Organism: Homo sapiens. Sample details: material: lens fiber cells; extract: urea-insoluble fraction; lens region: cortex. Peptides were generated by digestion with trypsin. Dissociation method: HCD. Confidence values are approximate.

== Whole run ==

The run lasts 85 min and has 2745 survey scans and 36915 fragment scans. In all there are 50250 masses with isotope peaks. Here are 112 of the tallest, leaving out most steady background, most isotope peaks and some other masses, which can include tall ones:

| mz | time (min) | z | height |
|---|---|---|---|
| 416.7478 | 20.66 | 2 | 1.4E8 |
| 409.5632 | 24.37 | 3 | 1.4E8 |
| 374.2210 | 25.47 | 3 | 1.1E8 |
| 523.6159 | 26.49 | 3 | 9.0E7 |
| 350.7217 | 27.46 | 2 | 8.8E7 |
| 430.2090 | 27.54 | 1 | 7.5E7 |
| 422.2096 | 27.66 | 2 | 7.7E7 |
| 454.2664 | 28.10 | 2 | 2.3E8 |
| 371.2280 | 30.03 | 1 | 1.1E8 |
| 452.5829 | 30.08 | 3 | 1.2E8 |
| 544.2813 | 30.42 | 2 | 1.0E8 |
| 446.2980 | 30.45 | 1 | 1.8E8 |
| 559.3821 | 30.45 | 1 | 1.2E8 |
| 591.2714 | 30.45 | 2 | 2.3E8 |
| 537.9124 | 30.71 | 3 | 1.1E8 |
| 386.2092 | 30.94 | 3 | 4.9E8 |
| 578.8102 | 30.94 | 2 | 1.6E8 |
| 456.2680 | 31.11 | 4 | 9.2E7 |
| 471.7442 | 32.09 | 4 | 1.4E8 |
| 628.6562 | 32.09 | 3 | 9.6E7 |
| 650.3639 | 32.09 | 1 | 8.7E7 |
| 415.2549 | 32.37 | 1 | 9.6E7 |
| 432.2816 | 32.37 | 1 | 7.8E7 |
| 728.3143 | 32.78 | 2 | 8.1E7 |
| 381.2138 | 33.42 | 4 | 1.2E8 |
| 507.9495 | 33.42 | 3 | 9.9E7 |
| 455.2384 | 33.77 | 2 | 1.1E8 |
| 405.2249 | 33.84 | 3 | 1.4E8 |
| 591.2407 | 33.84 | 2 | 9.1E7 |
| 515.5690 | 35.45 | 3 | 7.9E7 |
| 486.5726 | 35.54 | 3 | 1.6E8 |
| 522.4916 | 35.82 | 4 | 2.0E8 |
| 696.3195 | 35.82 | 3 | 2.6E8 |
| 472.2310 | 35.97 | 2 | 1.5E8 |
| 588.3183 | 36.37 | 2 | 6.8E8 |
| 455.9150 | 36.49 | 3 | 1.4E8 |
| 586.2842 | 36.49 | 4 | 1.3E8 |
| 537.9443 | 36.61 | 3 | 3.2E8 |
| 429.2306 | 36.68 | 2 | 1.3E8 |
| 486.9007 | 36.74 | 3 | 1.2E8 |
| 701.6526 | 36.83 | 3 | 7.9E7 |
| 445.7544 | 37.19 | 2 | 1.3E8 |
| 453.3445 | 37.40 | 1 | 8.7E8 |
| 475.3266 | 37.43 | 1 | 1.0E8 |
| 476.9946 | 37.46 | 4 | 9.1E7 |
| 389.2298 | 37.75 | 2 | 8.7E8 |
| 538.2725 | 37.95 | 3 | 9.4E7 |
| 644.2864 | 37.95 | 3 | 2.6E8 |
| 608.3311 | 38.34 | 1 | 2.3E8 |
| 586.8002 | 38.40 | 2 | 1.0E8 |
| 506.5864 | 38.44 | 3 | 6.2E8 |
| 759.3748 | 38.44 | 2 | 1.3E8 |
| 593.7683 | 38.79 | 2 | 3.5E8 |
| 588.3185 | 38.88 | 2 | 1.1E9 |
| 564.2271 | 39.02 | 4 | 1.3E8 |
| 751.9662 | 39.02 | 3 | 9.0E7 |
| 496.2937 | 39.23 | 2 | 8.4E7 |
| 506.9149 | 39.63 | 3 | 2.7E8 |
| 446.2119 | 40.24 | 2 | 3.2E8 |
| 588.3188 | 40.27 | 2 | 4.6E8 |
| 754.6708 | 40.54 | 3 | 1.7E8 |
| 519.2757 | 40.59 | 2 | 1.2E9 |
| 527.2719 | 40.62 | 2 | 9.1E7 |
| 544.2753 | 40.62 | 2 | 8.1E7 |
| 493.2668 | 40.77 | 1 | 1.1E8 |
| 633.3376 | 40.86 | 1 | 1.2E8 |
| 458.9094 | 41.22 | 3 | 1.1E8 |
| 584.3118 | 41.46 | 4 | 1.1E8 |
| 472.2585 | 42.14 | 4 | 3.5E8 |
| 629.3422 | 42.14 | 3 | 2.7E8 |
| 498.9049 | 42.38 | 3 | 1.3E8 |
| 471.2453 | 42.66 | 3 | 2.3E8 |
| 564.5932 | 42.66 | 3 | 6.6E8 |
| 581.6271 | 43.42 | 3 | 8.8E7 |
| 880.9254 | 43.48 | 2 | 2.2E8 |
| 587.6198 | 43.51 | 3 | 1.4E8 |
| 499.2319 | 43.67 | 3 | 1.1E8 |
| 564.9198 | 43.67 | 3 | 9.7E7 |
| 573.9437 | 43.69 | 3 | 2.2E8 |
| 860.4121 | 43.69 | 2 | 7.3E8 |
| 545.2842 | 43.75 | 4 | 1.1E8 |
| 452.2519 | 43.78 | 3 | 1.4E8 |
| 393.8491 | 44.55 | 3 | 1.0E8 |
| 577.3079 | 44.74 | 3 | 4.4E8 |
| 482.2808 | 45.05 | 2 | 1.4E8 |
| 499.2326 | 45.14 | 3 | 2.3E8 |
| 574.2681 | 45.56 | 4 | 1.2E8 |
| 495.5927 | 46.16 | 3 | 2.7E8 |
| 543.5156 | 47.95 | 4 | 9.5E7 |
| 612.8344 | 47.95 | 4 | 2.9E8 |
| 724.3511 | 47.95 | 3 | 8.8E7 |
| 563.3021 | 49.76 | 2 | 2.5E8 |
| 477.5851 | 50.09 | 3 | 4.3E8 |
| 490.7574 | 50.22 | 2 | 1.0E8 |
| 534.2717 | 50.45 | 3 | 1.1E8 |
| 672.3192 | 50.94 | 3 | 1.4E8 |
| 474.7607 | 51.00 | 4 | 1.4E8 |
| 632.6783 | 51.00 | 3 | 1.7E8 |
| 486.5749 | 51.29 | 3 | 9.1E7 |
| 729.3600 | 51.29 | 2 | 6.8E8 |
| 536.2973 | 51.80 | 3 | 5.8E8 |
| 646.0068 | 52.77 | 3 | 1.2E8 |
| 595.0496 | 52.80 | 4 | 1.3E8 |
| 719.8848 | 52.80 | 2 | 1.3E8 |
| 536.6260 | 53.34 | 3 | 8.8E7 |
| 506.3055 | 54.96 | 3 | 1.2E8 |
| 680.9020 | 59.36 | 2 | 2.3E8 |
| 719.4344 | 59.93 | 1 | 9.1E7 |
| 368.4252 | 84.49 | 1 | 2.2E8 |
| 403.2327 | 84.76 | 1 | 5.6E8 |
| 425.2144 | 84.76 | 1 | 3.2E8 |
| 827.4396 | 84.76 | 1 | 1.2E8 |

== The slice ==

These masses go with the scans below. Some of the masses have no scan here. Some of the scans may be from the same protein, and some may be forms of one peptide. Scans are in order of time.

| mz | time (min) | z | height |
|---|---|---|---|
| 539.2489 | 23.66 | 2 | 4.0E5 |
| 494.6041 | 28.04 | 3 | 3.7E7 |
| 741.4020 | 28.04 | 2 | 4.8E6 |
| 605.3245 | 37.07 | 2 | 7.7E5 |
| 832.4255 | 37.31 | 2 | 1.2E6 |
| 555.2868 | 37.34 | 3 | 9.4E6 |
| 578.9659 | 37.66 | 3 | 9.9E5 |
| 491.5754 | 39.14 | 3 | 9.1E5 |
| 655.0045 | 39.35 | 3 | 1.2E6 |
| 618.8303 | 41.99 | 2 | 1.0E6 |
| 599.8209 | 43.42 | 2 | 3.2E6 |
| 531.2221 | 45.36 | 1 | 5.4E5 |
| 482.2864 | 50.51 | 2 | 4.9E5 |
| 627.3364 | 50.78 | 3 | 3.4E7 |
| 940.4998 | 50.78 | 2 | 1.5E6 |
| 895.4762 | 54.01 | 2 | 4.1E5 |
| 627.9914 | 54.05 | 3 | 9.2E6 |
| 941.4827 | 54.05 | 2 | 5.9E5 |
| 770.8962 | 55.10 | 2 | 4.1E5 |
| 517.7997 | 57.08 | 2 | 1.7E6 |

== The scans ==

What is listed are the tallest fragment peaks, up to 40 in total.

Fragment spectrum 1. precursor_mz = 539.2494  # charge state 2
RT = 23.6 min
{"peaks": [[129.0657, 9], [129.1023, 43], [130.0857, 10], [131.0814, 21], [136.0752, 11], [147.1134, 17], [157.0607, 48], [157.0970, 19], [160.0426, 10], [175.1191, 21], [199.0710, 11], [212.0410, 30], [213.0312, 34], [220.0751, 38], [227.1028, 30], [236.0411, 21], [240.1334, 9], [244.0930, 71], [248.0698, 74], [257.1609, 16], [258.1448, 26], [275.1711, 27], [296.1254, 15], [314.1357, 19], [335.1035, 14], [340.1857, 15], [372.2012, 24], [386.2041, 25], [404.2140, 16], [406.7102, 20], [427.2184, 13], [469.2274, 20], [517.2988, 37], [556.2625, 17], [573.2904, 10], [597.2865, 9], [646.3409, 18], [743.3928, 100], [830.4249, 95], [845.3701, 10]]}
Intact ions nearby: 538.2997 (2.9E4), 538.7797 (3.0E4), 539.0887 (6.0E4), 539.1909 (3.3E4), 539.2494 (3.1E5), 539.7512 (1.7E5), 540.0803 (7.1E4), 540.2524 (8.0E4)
Proposed peptide: SC(cam)SPELQ(deam)QK
Confidence: high
Peaks accounted for: 147.1134 is y1, 275.1711 is y2, 404.2140 is y3, 517.2988 is y4, 646.3409 is y5, 743.3928 is y6, 372.2012 is y6^2, 830.4249 is y7, 248.0698 is b2, 335.1035 is b3, 129.1023 is y1-18, 130.0857 is y1-17, 257.1609 is y2-18, 258.1448 is y2-17, 386.2041 is y3-18, 406.7102 is y7-18^2, 220.0751 is a2, 227.1028 is int(PE), 296.1254 is int(SPE-18), 314.1357 is int(SPE), 340.1857 is int(PEL), 427.2184 is int(SPEL), 469.2274 is int(PELQ(deam)), 597.2865 is int(PELQ(deam)Q)

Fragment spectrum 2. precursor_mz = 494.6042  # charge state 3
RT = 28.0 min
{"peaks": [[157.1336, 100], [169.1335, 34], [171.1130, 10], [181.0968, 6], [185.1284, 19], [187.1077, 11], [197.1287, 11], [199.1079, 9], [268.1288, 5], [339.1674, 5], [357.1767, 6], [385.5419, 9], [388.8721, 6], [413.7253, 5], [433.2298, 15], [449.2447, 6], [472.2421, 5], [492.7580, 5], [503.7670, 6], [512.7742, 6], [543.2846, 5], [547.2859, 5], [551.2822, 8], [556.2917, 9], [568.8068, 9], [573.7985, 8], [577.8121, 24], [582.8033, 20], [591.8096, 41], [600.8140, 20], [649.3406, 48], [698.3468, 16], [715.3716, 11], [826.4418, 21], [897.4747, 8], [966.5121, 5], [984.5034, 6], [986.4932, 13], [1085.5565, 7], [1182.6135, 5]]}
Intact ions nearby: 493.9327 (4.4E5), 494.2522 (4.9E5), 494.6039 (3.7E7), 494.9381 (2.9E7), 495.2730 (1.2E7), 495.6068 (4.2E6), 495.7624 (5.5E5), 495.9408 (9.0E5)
Proposed peptide: AIPVSREEKPTSAP
Confidence: fairly high
Peaks accounted for: 187.1077 is y2, 472.2421 is y5, 551.2822 is y10^2, 600.8140 is y11^2, 649.3406 is y12^2, 433.2298 is y12^3, 185.1284 is b2, 357.1767 is y4-18, 1182.6135 is y11-18, 591.8096 is y11-18^2, 157.1336 is a2, 169.1335 is int(PV-28), 171.1130 is int(PT-28), 181.0968 is int(PT-18), 197.1287 is int(PV), 199.1079 is int(PT), 543.2846 is int(REEK), 698.3468 is int(PVSREE)

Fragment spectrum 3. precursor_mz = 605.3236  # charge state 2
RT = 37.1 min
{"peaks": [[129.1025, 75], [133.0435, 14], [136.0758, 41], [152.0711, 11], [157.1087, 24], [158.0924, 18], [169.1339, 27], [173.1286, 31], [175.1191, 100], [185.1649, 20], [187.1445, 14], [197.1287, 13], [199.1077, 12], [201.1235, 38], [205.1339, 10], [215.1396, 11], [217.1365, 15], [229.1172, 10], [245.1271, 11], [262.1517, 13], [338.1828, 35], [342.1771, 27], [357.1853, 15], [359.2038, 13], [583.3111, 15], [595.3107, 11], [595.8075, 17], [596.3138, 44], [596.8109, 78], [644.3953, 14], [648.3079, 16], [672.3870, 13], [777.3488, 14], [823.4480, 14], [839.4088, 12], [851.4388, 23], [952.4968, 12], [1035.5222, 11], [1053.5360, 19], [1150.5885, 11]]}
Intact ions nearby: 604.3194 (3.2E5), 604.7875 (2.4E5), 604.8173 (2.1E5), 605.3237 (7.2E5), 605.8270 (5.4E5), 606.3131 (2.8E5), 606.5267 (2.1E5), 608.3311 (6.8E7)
Proposed peptide: RTLGP(ox)FYPSR
Confidence: low
Peaks accounted for: 175.1191 is y1, 262.1517 is y2, 359.2038 is y3, 839.4088 is y7, 952.4968 is y8, 1053.5360 is y9, 851.4388 is b7, 1035.5222 is b9, 157.1087 is y1-18, 158.0924 is y1-17, 245.1271 is y2-17, 342.1771 is y3-17, 823.4480 is a7, 596.3138 is precursor-18^2, 596.8109 is precursor-17^2, 187.1445 is int(TL-28), 197.1287 is int(TL-18), 215.1396 is int(TL), 136.0758 is immonium Y

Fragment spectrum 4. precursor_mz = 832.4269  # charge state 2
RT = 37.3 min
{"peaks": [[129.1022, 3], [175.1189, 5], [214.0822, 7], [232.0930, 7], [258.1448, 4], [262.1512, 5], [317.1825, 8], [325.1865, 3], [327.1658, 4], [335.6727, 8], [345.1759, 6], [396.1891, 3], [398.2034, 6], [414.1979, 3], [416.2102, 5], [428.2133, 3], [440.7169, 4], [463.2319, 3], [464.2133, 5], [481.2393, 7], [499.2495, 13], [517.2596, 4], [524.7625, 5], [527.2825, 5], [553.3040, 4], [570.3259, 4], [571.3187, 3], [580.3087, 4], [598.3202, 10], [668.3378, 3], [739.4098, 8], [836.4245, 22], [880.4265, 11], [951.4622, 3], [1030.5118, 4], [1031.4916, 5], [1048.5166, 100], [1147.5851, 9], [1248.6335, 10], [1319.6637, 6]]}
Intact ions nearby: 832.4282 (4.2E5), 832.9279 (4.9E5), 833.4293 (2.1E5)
Proposed peptide: SSGLATVPAPGLERDHG
Confidence: fairly high
Peaks accounted for: 880.4265 is y8, 440.7169 is y8^2, 951.4622 is y9, 1048.5166 is y10, 524.7625 is y10^2, 1147.5851 is y11, 1248.6335 is y12, 1319.6637 is y13, 232.0930 is b3, 345.1759 is b4, 416.2102 is b5, 517.2596 is b6, 1030.5118 is y10-18, 1031.4916 is y10-17, 214.0822 is b3-18, 327.1658 is b4-18, 398.2034 is b5-18, 499.2495 is b6-18, 598.3202 is b7-18, 317.1825 is a4, 258.1448 is int(SGL), 668.3378 is int(PGLERD)

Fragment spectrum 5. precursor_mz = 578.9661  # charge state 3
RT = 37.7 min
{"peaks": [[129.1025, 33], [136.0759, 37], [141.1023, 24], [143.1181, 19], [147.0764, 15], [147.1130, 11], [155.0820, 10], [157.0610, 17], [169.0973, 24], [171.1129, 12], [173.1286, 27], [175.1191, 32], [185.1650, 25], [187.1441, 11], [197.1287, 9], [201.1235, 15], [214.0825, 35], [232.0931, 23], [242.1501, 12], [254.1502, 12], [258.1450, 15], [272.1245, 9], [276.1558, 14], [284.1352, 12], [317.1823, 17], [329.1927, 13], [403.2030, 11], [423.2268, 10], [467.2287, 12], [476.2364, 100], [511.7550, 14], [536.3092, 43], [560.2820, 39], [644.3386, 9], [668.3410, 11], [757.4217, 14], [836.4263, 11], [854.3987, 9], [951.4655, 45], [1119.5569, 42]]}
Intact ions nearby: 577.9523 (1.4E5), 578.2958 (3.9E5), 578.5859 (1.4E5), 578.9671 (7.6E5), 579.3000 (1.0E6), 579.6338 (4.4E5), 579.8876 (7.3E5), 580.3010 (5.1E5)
Relative to scan 4, the neutral mass is about 71.04 Da heavier. Recurring here: scan 4's b3. Moved by the same mass, divided by the ion's charge: that scan's y8 to 951.4655 (y9 here), y8^2 to 476.2364 (y9^2 here), y10 to 1119.5569 (y11 here), y10^2 to 560.2820 (y11^2 here).
Proposed peptide: SSGLATVPAPGLERDHGA
Confidence: fairly high
Peaks accounted for: 147.0764 is y2, 284.1352 is y3, 951.4655 is y9, 476.2364 is y9^2, 511.7550 is y10^2, 1119.5569 is y11, 560.2820 is y11^2, 232.0931 is b3, 467.2287 is y9-18^2, 157.0610 is b2-18, 214.0825 is b3-18, 141.1023 is int(PA-28), 143.1181 is int(GL-28), 155.0820 is int(PG), 169.0973 is int(PA), 171.1129 is int(GL), 173.1286 is int(TV-28), 197.1287 is int(VP), 201.1235 is int(TV), 242.1501 is int(GLA), 258.1450 is int(SGL), 668.3410 is int(PGLERD)

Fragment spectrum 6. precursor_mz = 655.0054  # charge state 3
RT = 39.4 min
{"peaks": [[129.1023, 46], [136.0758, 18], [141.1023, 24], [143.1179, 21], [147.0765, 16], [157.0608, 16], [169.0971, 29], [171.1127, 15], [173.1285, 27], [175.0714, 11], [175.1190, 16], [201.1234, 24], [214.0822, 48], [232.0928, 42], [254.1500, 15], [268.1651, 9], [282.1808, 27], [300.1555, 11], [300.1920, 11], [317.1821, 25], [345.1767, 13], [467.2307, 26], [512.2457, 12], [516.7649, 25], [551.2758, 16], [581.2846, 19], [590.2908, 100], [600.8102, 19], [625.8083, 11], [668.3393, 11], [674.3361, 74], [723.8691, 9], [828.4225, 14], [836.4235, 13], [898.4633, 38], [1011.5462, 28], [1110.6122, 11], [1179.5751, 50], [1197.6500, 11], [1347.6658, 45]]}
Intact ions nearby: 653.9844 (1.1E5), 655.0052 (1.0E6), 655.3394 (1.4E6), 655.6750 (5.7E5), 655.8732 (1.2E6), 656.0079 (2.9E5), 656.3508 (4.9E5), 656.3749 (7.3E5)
Relative to scan 5, the neutral mass is about 228.12 Da heavier. Recurring here: that scan's b3. Moved by the same mass, divided by the ion's charge: scan 5's y3 to 512.2457 (y5 here), y9 to 1179.5751 (y11 here), y9^2 to 590.2908 (y11^2 here), y10^2 to 625.8083 (y12^2 here), y11 to 1347.6658 (y13 here).
Proposed peptide: SSGLATVPAPGLERDHGAVE
Confidence: fairly high
Peaks accounted for: 512.2457 is y5, 1179.5751 is y11, 590.2908 is y11^2, 625.8083 is y12^2, 1347.6658 is y13, 674.3361 is y13^2, 723.8691 is y14^2, 175.0714 is b2, 232.0928 is b3, 345.1767 is b4, 300.1555 is y3-18, 581.2846 is y11-18^2, 157.0608 is b2-18, 214.0822 is b3-18, 147.0765 is a2, 317.1821 is a4, 141.1023 is int(PA-28), 143.1179 is int(GL-28), 169.0971 is int(PA), 171.1127 is int(GL), 173.1285 is int(TV-28), 201.1234 is int(TV), 268.1651 is int(VPA), 668.3393 is int(PGLERD)

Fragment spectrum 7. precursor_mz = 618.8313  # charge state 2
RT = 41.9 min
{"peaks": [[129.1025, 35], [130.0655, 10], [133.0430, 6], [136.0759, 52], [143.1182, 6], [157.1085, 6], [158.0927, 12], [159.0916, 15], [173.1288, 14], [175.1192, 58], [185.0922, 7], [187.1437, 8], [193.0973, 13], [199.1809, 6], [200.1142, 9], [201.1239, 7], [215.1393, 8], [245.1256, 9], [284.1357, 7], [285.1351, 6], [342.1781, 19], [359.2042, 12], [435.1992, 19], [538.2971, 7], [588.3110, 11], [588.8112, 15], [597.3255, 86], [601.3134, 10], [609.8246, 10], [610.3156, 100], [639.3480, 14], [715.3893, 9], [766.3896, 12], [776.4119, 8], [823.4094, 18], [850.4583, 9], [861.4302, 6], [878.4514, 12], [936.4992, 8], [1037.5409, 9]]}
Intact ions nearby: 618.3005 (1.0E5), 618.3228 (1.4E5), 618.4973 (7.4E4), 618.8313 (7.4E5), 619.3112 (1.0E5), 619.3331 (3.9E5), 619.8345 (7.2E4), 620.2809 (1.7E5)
Proposed peptide: (carb)-RTLGPFYPSR
Confidence: fairly high
Peaks accounted for: 175.1192 is y1, 359.2042 is y3, 766.3896 is y6, 823.4094 is y7, 936.4992 is y8, 1037.5409 is y9, 200.1142 is b1, 715.3893 is b6, 878.4514 is b7, 157.1085 is y1-18, 158.0927 is y1-17, 245.1256 is y2-17, 342.1781 is y3-17, 284.1357 is b2-17, 861.4302 is b7-17, 850.4583 is a7, 609.8246 is precursor-18^2, 610.3156 is precursor-17^2, 185.0922 is int(PS), 187.1437 is int(TL-28), 215.1393 is int(TL), 136.0759 is immonium Y

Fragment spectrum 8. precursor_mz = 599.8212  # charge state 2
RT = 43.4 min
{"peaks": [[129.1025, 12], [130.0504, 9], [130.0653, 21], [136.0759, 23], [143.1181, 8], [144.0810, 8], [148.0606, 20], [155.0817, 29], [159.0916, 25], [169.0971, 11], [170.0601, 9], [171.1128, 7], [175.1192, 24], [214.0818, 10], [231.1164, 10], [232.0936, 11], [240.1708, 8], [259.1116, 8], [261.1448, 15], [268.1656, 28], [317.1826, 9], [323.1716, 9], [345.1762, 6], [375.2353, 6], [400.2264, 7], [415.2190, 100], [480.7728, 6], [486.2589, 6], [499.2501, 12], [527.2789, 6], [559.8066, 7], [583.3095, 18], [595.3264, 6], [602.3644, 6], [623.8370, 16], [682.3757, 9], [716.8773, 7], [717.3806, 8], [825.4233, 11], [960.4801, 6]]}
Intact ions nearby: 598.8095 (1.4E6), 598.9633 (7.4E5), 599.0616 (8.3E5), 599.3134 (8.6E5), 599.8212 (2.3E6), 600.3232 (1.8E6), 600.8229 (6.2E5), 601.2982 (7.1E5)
Relative to scan 4, this peptide measures about 465.21 Da lighter. Recurring here: scan 4's b3 and b4. Shifted by that mass: that scan's y8 to 415.2190 (y4 here), y9 to 486.2589 (y5 here), y10 to 583.3095 (y6 here), y11 to 682.3757 (y7 here).
Proposed peptide: SSGLATVPAPGLE
Confidence: high
Peaks accounted for: 148.0606 is y1, 261.1448 is y2, 415.2190 is y4, 486.2589 is y5, 583.3095 is y6, 682.3757 is y7, 232.0936 is b3, 345.1762 is b4, 130.0504 is y1-18, 214.0818 is b3-18, 499.2501 is b6-18, 317.1826 is a4, 268.1656 is int(VPA), 323.1716 is int(PAPG)

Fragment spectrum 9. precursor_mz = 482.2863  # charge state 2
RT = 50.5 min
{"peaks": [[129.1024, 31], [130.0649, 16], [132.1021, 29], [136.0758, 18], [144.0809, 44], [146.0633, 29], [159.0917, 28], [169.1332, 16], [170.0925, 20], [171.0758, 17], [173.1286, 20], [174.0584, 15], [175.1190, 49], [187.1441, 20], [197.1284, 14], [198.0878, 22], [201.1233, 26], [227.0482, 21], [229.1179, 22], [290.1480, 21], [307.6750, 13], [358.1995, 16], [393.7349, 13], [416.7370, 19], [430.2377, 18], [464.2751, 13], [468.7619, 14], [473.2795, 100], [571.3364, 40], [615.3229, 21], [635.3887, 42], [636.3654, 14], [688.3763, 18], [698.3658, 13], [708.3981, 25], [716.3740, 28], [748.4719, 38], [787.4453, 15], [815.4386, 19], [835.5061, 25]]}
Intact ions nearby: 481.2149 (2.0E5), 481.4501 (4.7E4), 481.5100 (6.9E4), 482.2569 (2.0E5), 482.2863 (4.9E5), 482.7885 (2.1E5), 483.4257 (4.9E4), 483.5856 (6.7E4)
Proposed peptide: QSLFRTVL
Confidence: high
Peaks accounted for: 132.1021 is y1, 635.3887 is y5, 748.4719 is y6, 835.5061 is y7, 416.7370 is b7^2, 198.0878 is b2-18, 615.3229 is b5-17, 307.6750 is b5-18^2, 716.3740 is b6-17, 358.1995 is b6-18^2, 815.4386 is b7-17, 473.2795 is precursor-18^2

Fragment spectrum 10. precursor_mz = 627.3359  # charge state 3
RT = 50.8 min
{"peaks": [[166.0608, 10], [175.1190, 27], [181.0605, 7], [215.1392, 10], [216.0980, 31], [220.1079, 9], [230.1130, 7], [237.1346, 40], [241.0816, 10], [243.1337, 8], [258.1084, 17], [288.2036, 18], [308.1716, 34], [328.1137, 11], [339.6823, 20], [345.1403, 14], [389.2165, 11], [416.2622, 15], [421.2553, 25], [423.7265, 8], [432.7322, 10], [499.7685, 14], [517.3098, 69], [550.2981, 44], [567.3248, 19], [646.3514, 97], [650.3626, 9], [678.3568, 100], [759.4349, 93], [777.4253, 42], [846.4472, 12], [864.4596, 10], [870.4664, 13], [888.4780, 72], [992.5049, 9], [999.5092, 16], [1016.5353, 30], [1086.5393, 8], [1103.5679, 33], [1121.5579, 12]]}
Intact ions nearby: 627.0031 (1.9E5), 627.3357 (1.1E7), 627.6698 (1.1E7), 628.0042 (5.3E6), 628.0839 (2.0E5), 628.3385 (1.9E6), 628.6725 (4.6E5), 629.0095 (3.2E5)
Proposed peptide: VHALEQVSQELETQLR
Confidence: high
Peaks accounted for: 175.1190 is y1, 288.2036 is y2, 416.2622 is y3, 517.3098 is y4, 646.3514 is y5, 759.4349 is y6, 888.4780 is y7, 1016.5353 is y8, 1103.5679 is y9, 237.1346 is b2, 308.1716 is b3, 421.2553 is b4, 550.2981 is b5, 678.3568 is b6, 339.6823 is b6^2, 777.4253 is b7, 389.2165 is b7^2, 864.4596 is b8, 432.7322 is b8^2, 1121.5579 is b10, 870.4664 is y7-18, 999.5092 is y8-17, 499.7685 is y8-18^2, 1086.5393 is y9-17, 846.4472 is b8-18, 423.7265 is b8-18^2, 650.3626 is a6, 215.1392 is int(LE-28), 216.0980 is int(SQ), 230.1130 is int(TQ), 243.1337 is int(LE), 258.1084 is int(EQ), 345.1403 is int(SQE)

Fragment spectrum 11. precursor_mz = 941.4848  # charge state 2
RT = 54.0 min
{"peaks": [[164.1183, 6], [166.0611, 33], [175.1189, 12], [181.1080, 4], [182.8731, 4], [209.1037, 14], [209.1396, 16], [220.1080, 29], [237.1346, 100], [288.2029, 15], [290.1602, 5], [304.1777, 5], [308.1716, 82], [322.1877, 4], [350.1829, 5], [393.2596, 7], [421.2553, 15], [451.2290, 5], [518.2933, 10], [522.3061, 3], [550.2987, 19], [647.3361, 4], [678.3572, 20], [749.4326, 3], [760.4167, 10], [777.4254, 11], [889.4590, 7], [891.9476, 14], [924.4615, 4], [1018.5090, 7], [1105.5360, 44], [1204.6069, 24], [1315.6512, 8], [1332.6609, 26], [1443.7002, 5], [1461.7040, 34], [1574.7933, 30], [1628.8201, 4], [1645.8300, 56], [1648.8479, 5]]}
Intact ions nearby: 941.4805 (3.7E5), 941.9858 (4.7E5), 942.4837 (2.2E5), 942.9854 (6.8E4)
Against scan 10, the neutral mass is about 1.97 Da heavier. Recurring here: scan 10's b2, b3, b4, b5, b6, b7, y1 and y2. Shifted by that mass: scan 10's y8 to 1018.5090, y9 to 1105.5360.
Proposed peptide: VHALEQVSQ(deam)ELETQ(deam)LR
Confidence: high
Peaks accounted for: 175.1189 is y1, 288.2029 is y2, 518.2933 is y4, 647.3361 is y5, 760.4167 is y6, 889.4590 is y7, 1018.5090 is y8, 1105.5360 is y9, 1204.6069 is y10, 1332.6609 is y11, 1461.7040 is y12, 1574.7933 is y13, 1645.8300 is y14, 891.9476 is y15^2, 237.1346 is b2, 308.1716 is b3, 421.2553 is b4, 550.2987 is b5, 678.3572 is b6, 777.4254 is b7, 1443.7002 is y12-18, 290.1602 is b3-18, 209.1396 is a2, 393.2596 is a4, 522.3061 is a5, 749.4326 is a7, 181.1080 is int(HA-28), 209.1037 is int(HA), 322.1877 is int(HAL), 451.2290 is int(HALE)

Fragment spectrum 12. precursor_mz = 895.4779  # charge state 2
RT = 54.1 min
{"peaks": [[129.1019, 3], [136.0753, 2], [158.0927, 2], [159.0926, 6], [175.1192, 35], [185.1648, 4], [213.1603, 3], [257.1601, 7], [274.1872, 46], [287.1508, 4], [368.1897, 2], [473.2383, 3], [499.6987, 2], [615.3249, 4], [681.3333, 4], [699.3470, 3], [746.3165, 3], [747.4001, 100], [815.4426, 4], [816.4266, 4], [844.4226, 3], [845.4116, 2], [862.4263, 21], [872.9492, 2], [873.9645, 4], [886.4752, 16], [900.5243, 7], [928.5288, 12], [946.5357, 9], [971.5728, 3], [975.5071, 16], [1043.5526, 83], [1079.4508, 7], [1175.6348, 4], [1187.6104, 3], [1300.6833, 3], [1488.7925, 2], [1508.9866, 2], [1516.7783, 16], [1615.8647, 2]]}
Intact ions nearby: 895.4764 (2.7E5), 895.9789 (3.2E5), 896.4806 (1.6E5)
Proposed peptide: (pyro)-QSLFRTVLDSGISEVR
Confidence: high
Peaks accounted for: 175.1192 is y1, 274.1872 is y2, 747.4001 is y7, 862.4263 is y8, 975.5071 is y9, 1175.6348 is y11, 615.3249 is b5, 815.4426 is b7, 928.5288 is b8, 1043.5526 is b9, 1187.6104 is b11, 1300.6833 is b12, 1516.7783 is b14, 158.0927 is y1-17, 257.1601 is y2-17, 473.2383 is y4-17, 844.4226 is y8-18, 845.4116 is y8-17, 699.3470 is b6-17, 886.4752 is precursor-18^2, 185.1648 is int(VL-28), 213.1603 is int(VL)

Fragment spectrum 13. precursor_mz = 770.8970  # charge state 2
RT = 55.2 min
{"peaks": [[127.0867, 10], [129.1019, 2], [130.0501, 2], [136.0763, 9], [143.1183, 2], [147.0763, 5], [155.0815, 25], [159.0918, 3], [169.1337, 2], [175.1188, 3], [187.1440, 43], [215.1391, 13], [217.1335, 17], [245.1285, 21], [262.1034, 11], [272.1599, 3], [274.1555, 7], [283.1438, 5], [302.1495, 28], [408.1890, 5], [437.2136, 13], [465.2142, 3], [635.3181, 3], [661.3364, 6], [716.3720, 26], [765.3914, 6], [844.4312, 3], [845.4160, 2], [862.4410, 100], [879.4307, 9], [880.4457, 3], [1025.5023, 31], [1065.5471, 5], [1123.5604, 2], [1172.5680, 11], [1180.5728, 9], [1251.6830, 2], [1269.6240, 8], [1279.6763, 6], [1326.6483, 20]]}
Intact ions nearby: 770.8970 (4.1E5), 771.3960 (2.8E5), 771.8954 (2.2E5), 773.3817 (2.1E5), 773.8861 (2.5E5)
Proposed peptide: TLGPFYPSRLFDQ
Confidence: high
Peaks accounted for: 147.0763 is y1, 262.1034 is y2, 765.3914 is y6, 862.4410 is y7, 1025.5023 is y8, 1172.5680 is y9, 1269.6240 is y10, 635.3181 is y10^2, 1326.6483 is y11, 215.1391 is b2, 272.1599 is b3, 1279.6763 is b11, 130.0501 is y1-17, 844.4312 is y7-18, 661.3364 is b6-18, 845.4160 is b8-18, 187.1440 is a2, 1251.6830 is a11, 127.0867 is int(GP-28), 155.0815 is int(GP), 217.1335 is int(PF-28), 245.1285 is int(PF), 302.1495 is int(GPF), 408.1890 is int(PFY), 465.2142 is int(GPFY), 716.3720 is int(PSRLFD), 136.0763 is immonium Y

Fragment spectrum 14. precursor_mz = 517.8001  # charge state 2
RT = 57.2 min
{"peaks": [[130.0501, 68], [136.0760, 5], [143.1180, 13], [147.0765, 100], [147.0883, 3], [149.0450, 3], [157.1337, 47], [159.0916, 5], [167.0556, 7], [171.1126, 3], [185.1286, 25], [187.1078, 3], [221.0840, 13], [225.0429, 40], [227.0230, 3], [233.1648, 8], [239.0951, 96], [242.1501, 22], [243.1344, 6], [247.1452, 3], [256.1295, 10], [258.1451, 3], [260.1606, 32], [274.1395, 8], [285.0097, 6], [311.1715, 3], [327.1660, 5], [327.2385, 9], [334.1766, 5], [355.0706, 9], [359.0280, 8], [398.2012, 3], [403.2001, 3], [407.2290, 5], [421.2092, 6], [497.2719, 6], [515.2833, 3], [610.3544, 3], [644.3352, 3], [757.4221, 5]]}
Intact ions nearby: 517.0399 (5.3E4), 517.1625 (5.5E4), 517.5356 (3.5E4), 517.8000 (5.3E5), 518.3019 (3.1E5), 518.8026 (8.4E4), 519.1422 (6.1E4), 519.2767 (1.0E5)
Proposed peptide: ALGISSVFLQ
Confidence: high
Peaks accounted for: 147.0765 is y1, 260.1606 is y2, 407.2290 is y3, 185.1286 is b2, 242.1501 is b3, 130.0501 is y1-17, 243.1344 is y2-17, 610.3544 is b7-18, 757.4221 is b8-18, 157.1337 is a2, 143.1180 is int(LG-28), 171.1126 is int(LG), 187.1078 is int(SV), 247.1452 is int(VF), 256.1295 is int(SSV-18), 258.1451 is int(GIS), 274.1395 is int(SSV), 334.1766 is int(SVF), 421.2092 is int(SSVF)

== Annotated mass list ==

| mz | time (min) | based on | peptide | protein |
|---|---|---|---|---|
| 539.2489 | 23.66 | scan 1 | SC(cam)SPELQ(deam)QK | CBR1 |
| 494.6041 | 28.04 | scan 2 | AIPVSREEKPTSAP | CRYAA |
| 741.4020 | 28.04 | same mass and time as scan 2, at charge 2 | AIPVSREEKPTSAP | CRYAA |
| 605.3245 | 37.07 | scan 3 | RTLGP(ox)FYPSR (uncertain) | CRYAA, if the peptide is right |
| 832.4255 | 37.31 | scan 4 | SSGLATVPAPGLERDHG | BFSP2 |
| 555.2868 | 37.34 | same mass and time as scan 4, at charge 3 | SSGLATVPAPGLERDHG | BFSP2 |
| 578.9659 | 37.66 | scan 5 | SSGLATVPAPGLERDHGA | BFSP2 |
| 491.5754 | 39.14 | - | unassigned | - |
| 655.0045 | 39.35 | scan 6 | SSGLATVPAPGLERDHGAVE | BFSP2 |
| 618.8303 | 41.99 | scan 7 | (carb)-RTLGPFYPSR | CRYAA |
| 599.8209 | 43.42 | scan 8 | SSGLATVPAPGLE | BFSP2 |
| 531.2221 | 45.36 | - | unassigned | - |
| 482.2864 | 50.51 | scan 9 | QSLFRTVL | CRYAA |
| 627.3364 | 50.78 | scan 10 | VHALEQVSQELETQLR | BFSP2 |
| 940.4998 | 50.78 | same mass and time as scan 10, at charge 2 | VHALEQVSQELETQLR | BFSP2 |
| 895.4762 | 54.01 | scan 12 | (pyro)-QSLFRTVLDSGISEVR | CRYAA |
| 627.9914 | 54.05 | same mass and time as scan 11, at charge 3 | VHALEQVSQ(deam)ELETQ(deam)LR | BFSP2 |
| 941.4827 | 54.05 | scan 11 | VHALEQVSQ(deam)ELETQ(deam)LR | BFSP2 |
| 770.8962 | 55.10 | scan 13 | TLGPFYPSRLFDQ | CRYAA |
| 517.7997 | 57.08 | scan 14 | ALGISSVFLQ | BFSP2 |

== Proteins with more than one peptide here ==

- Scans 2, 7, 9, 12 and 13: 5 peptides of Alpha-crystallin A chain (CRYAA, P02489). These scans cover residues 12-25, 50-65 and 158-171 of its 173 residues. Scan 3 may belong here too.
- Scans 4, 5, 6, 8, 10, 11 and 14: 6 peptides of Phakinin (BFSP2, Q13515). These scans cover residues 77-86, 90-109 and 122-137 of its 415 residues.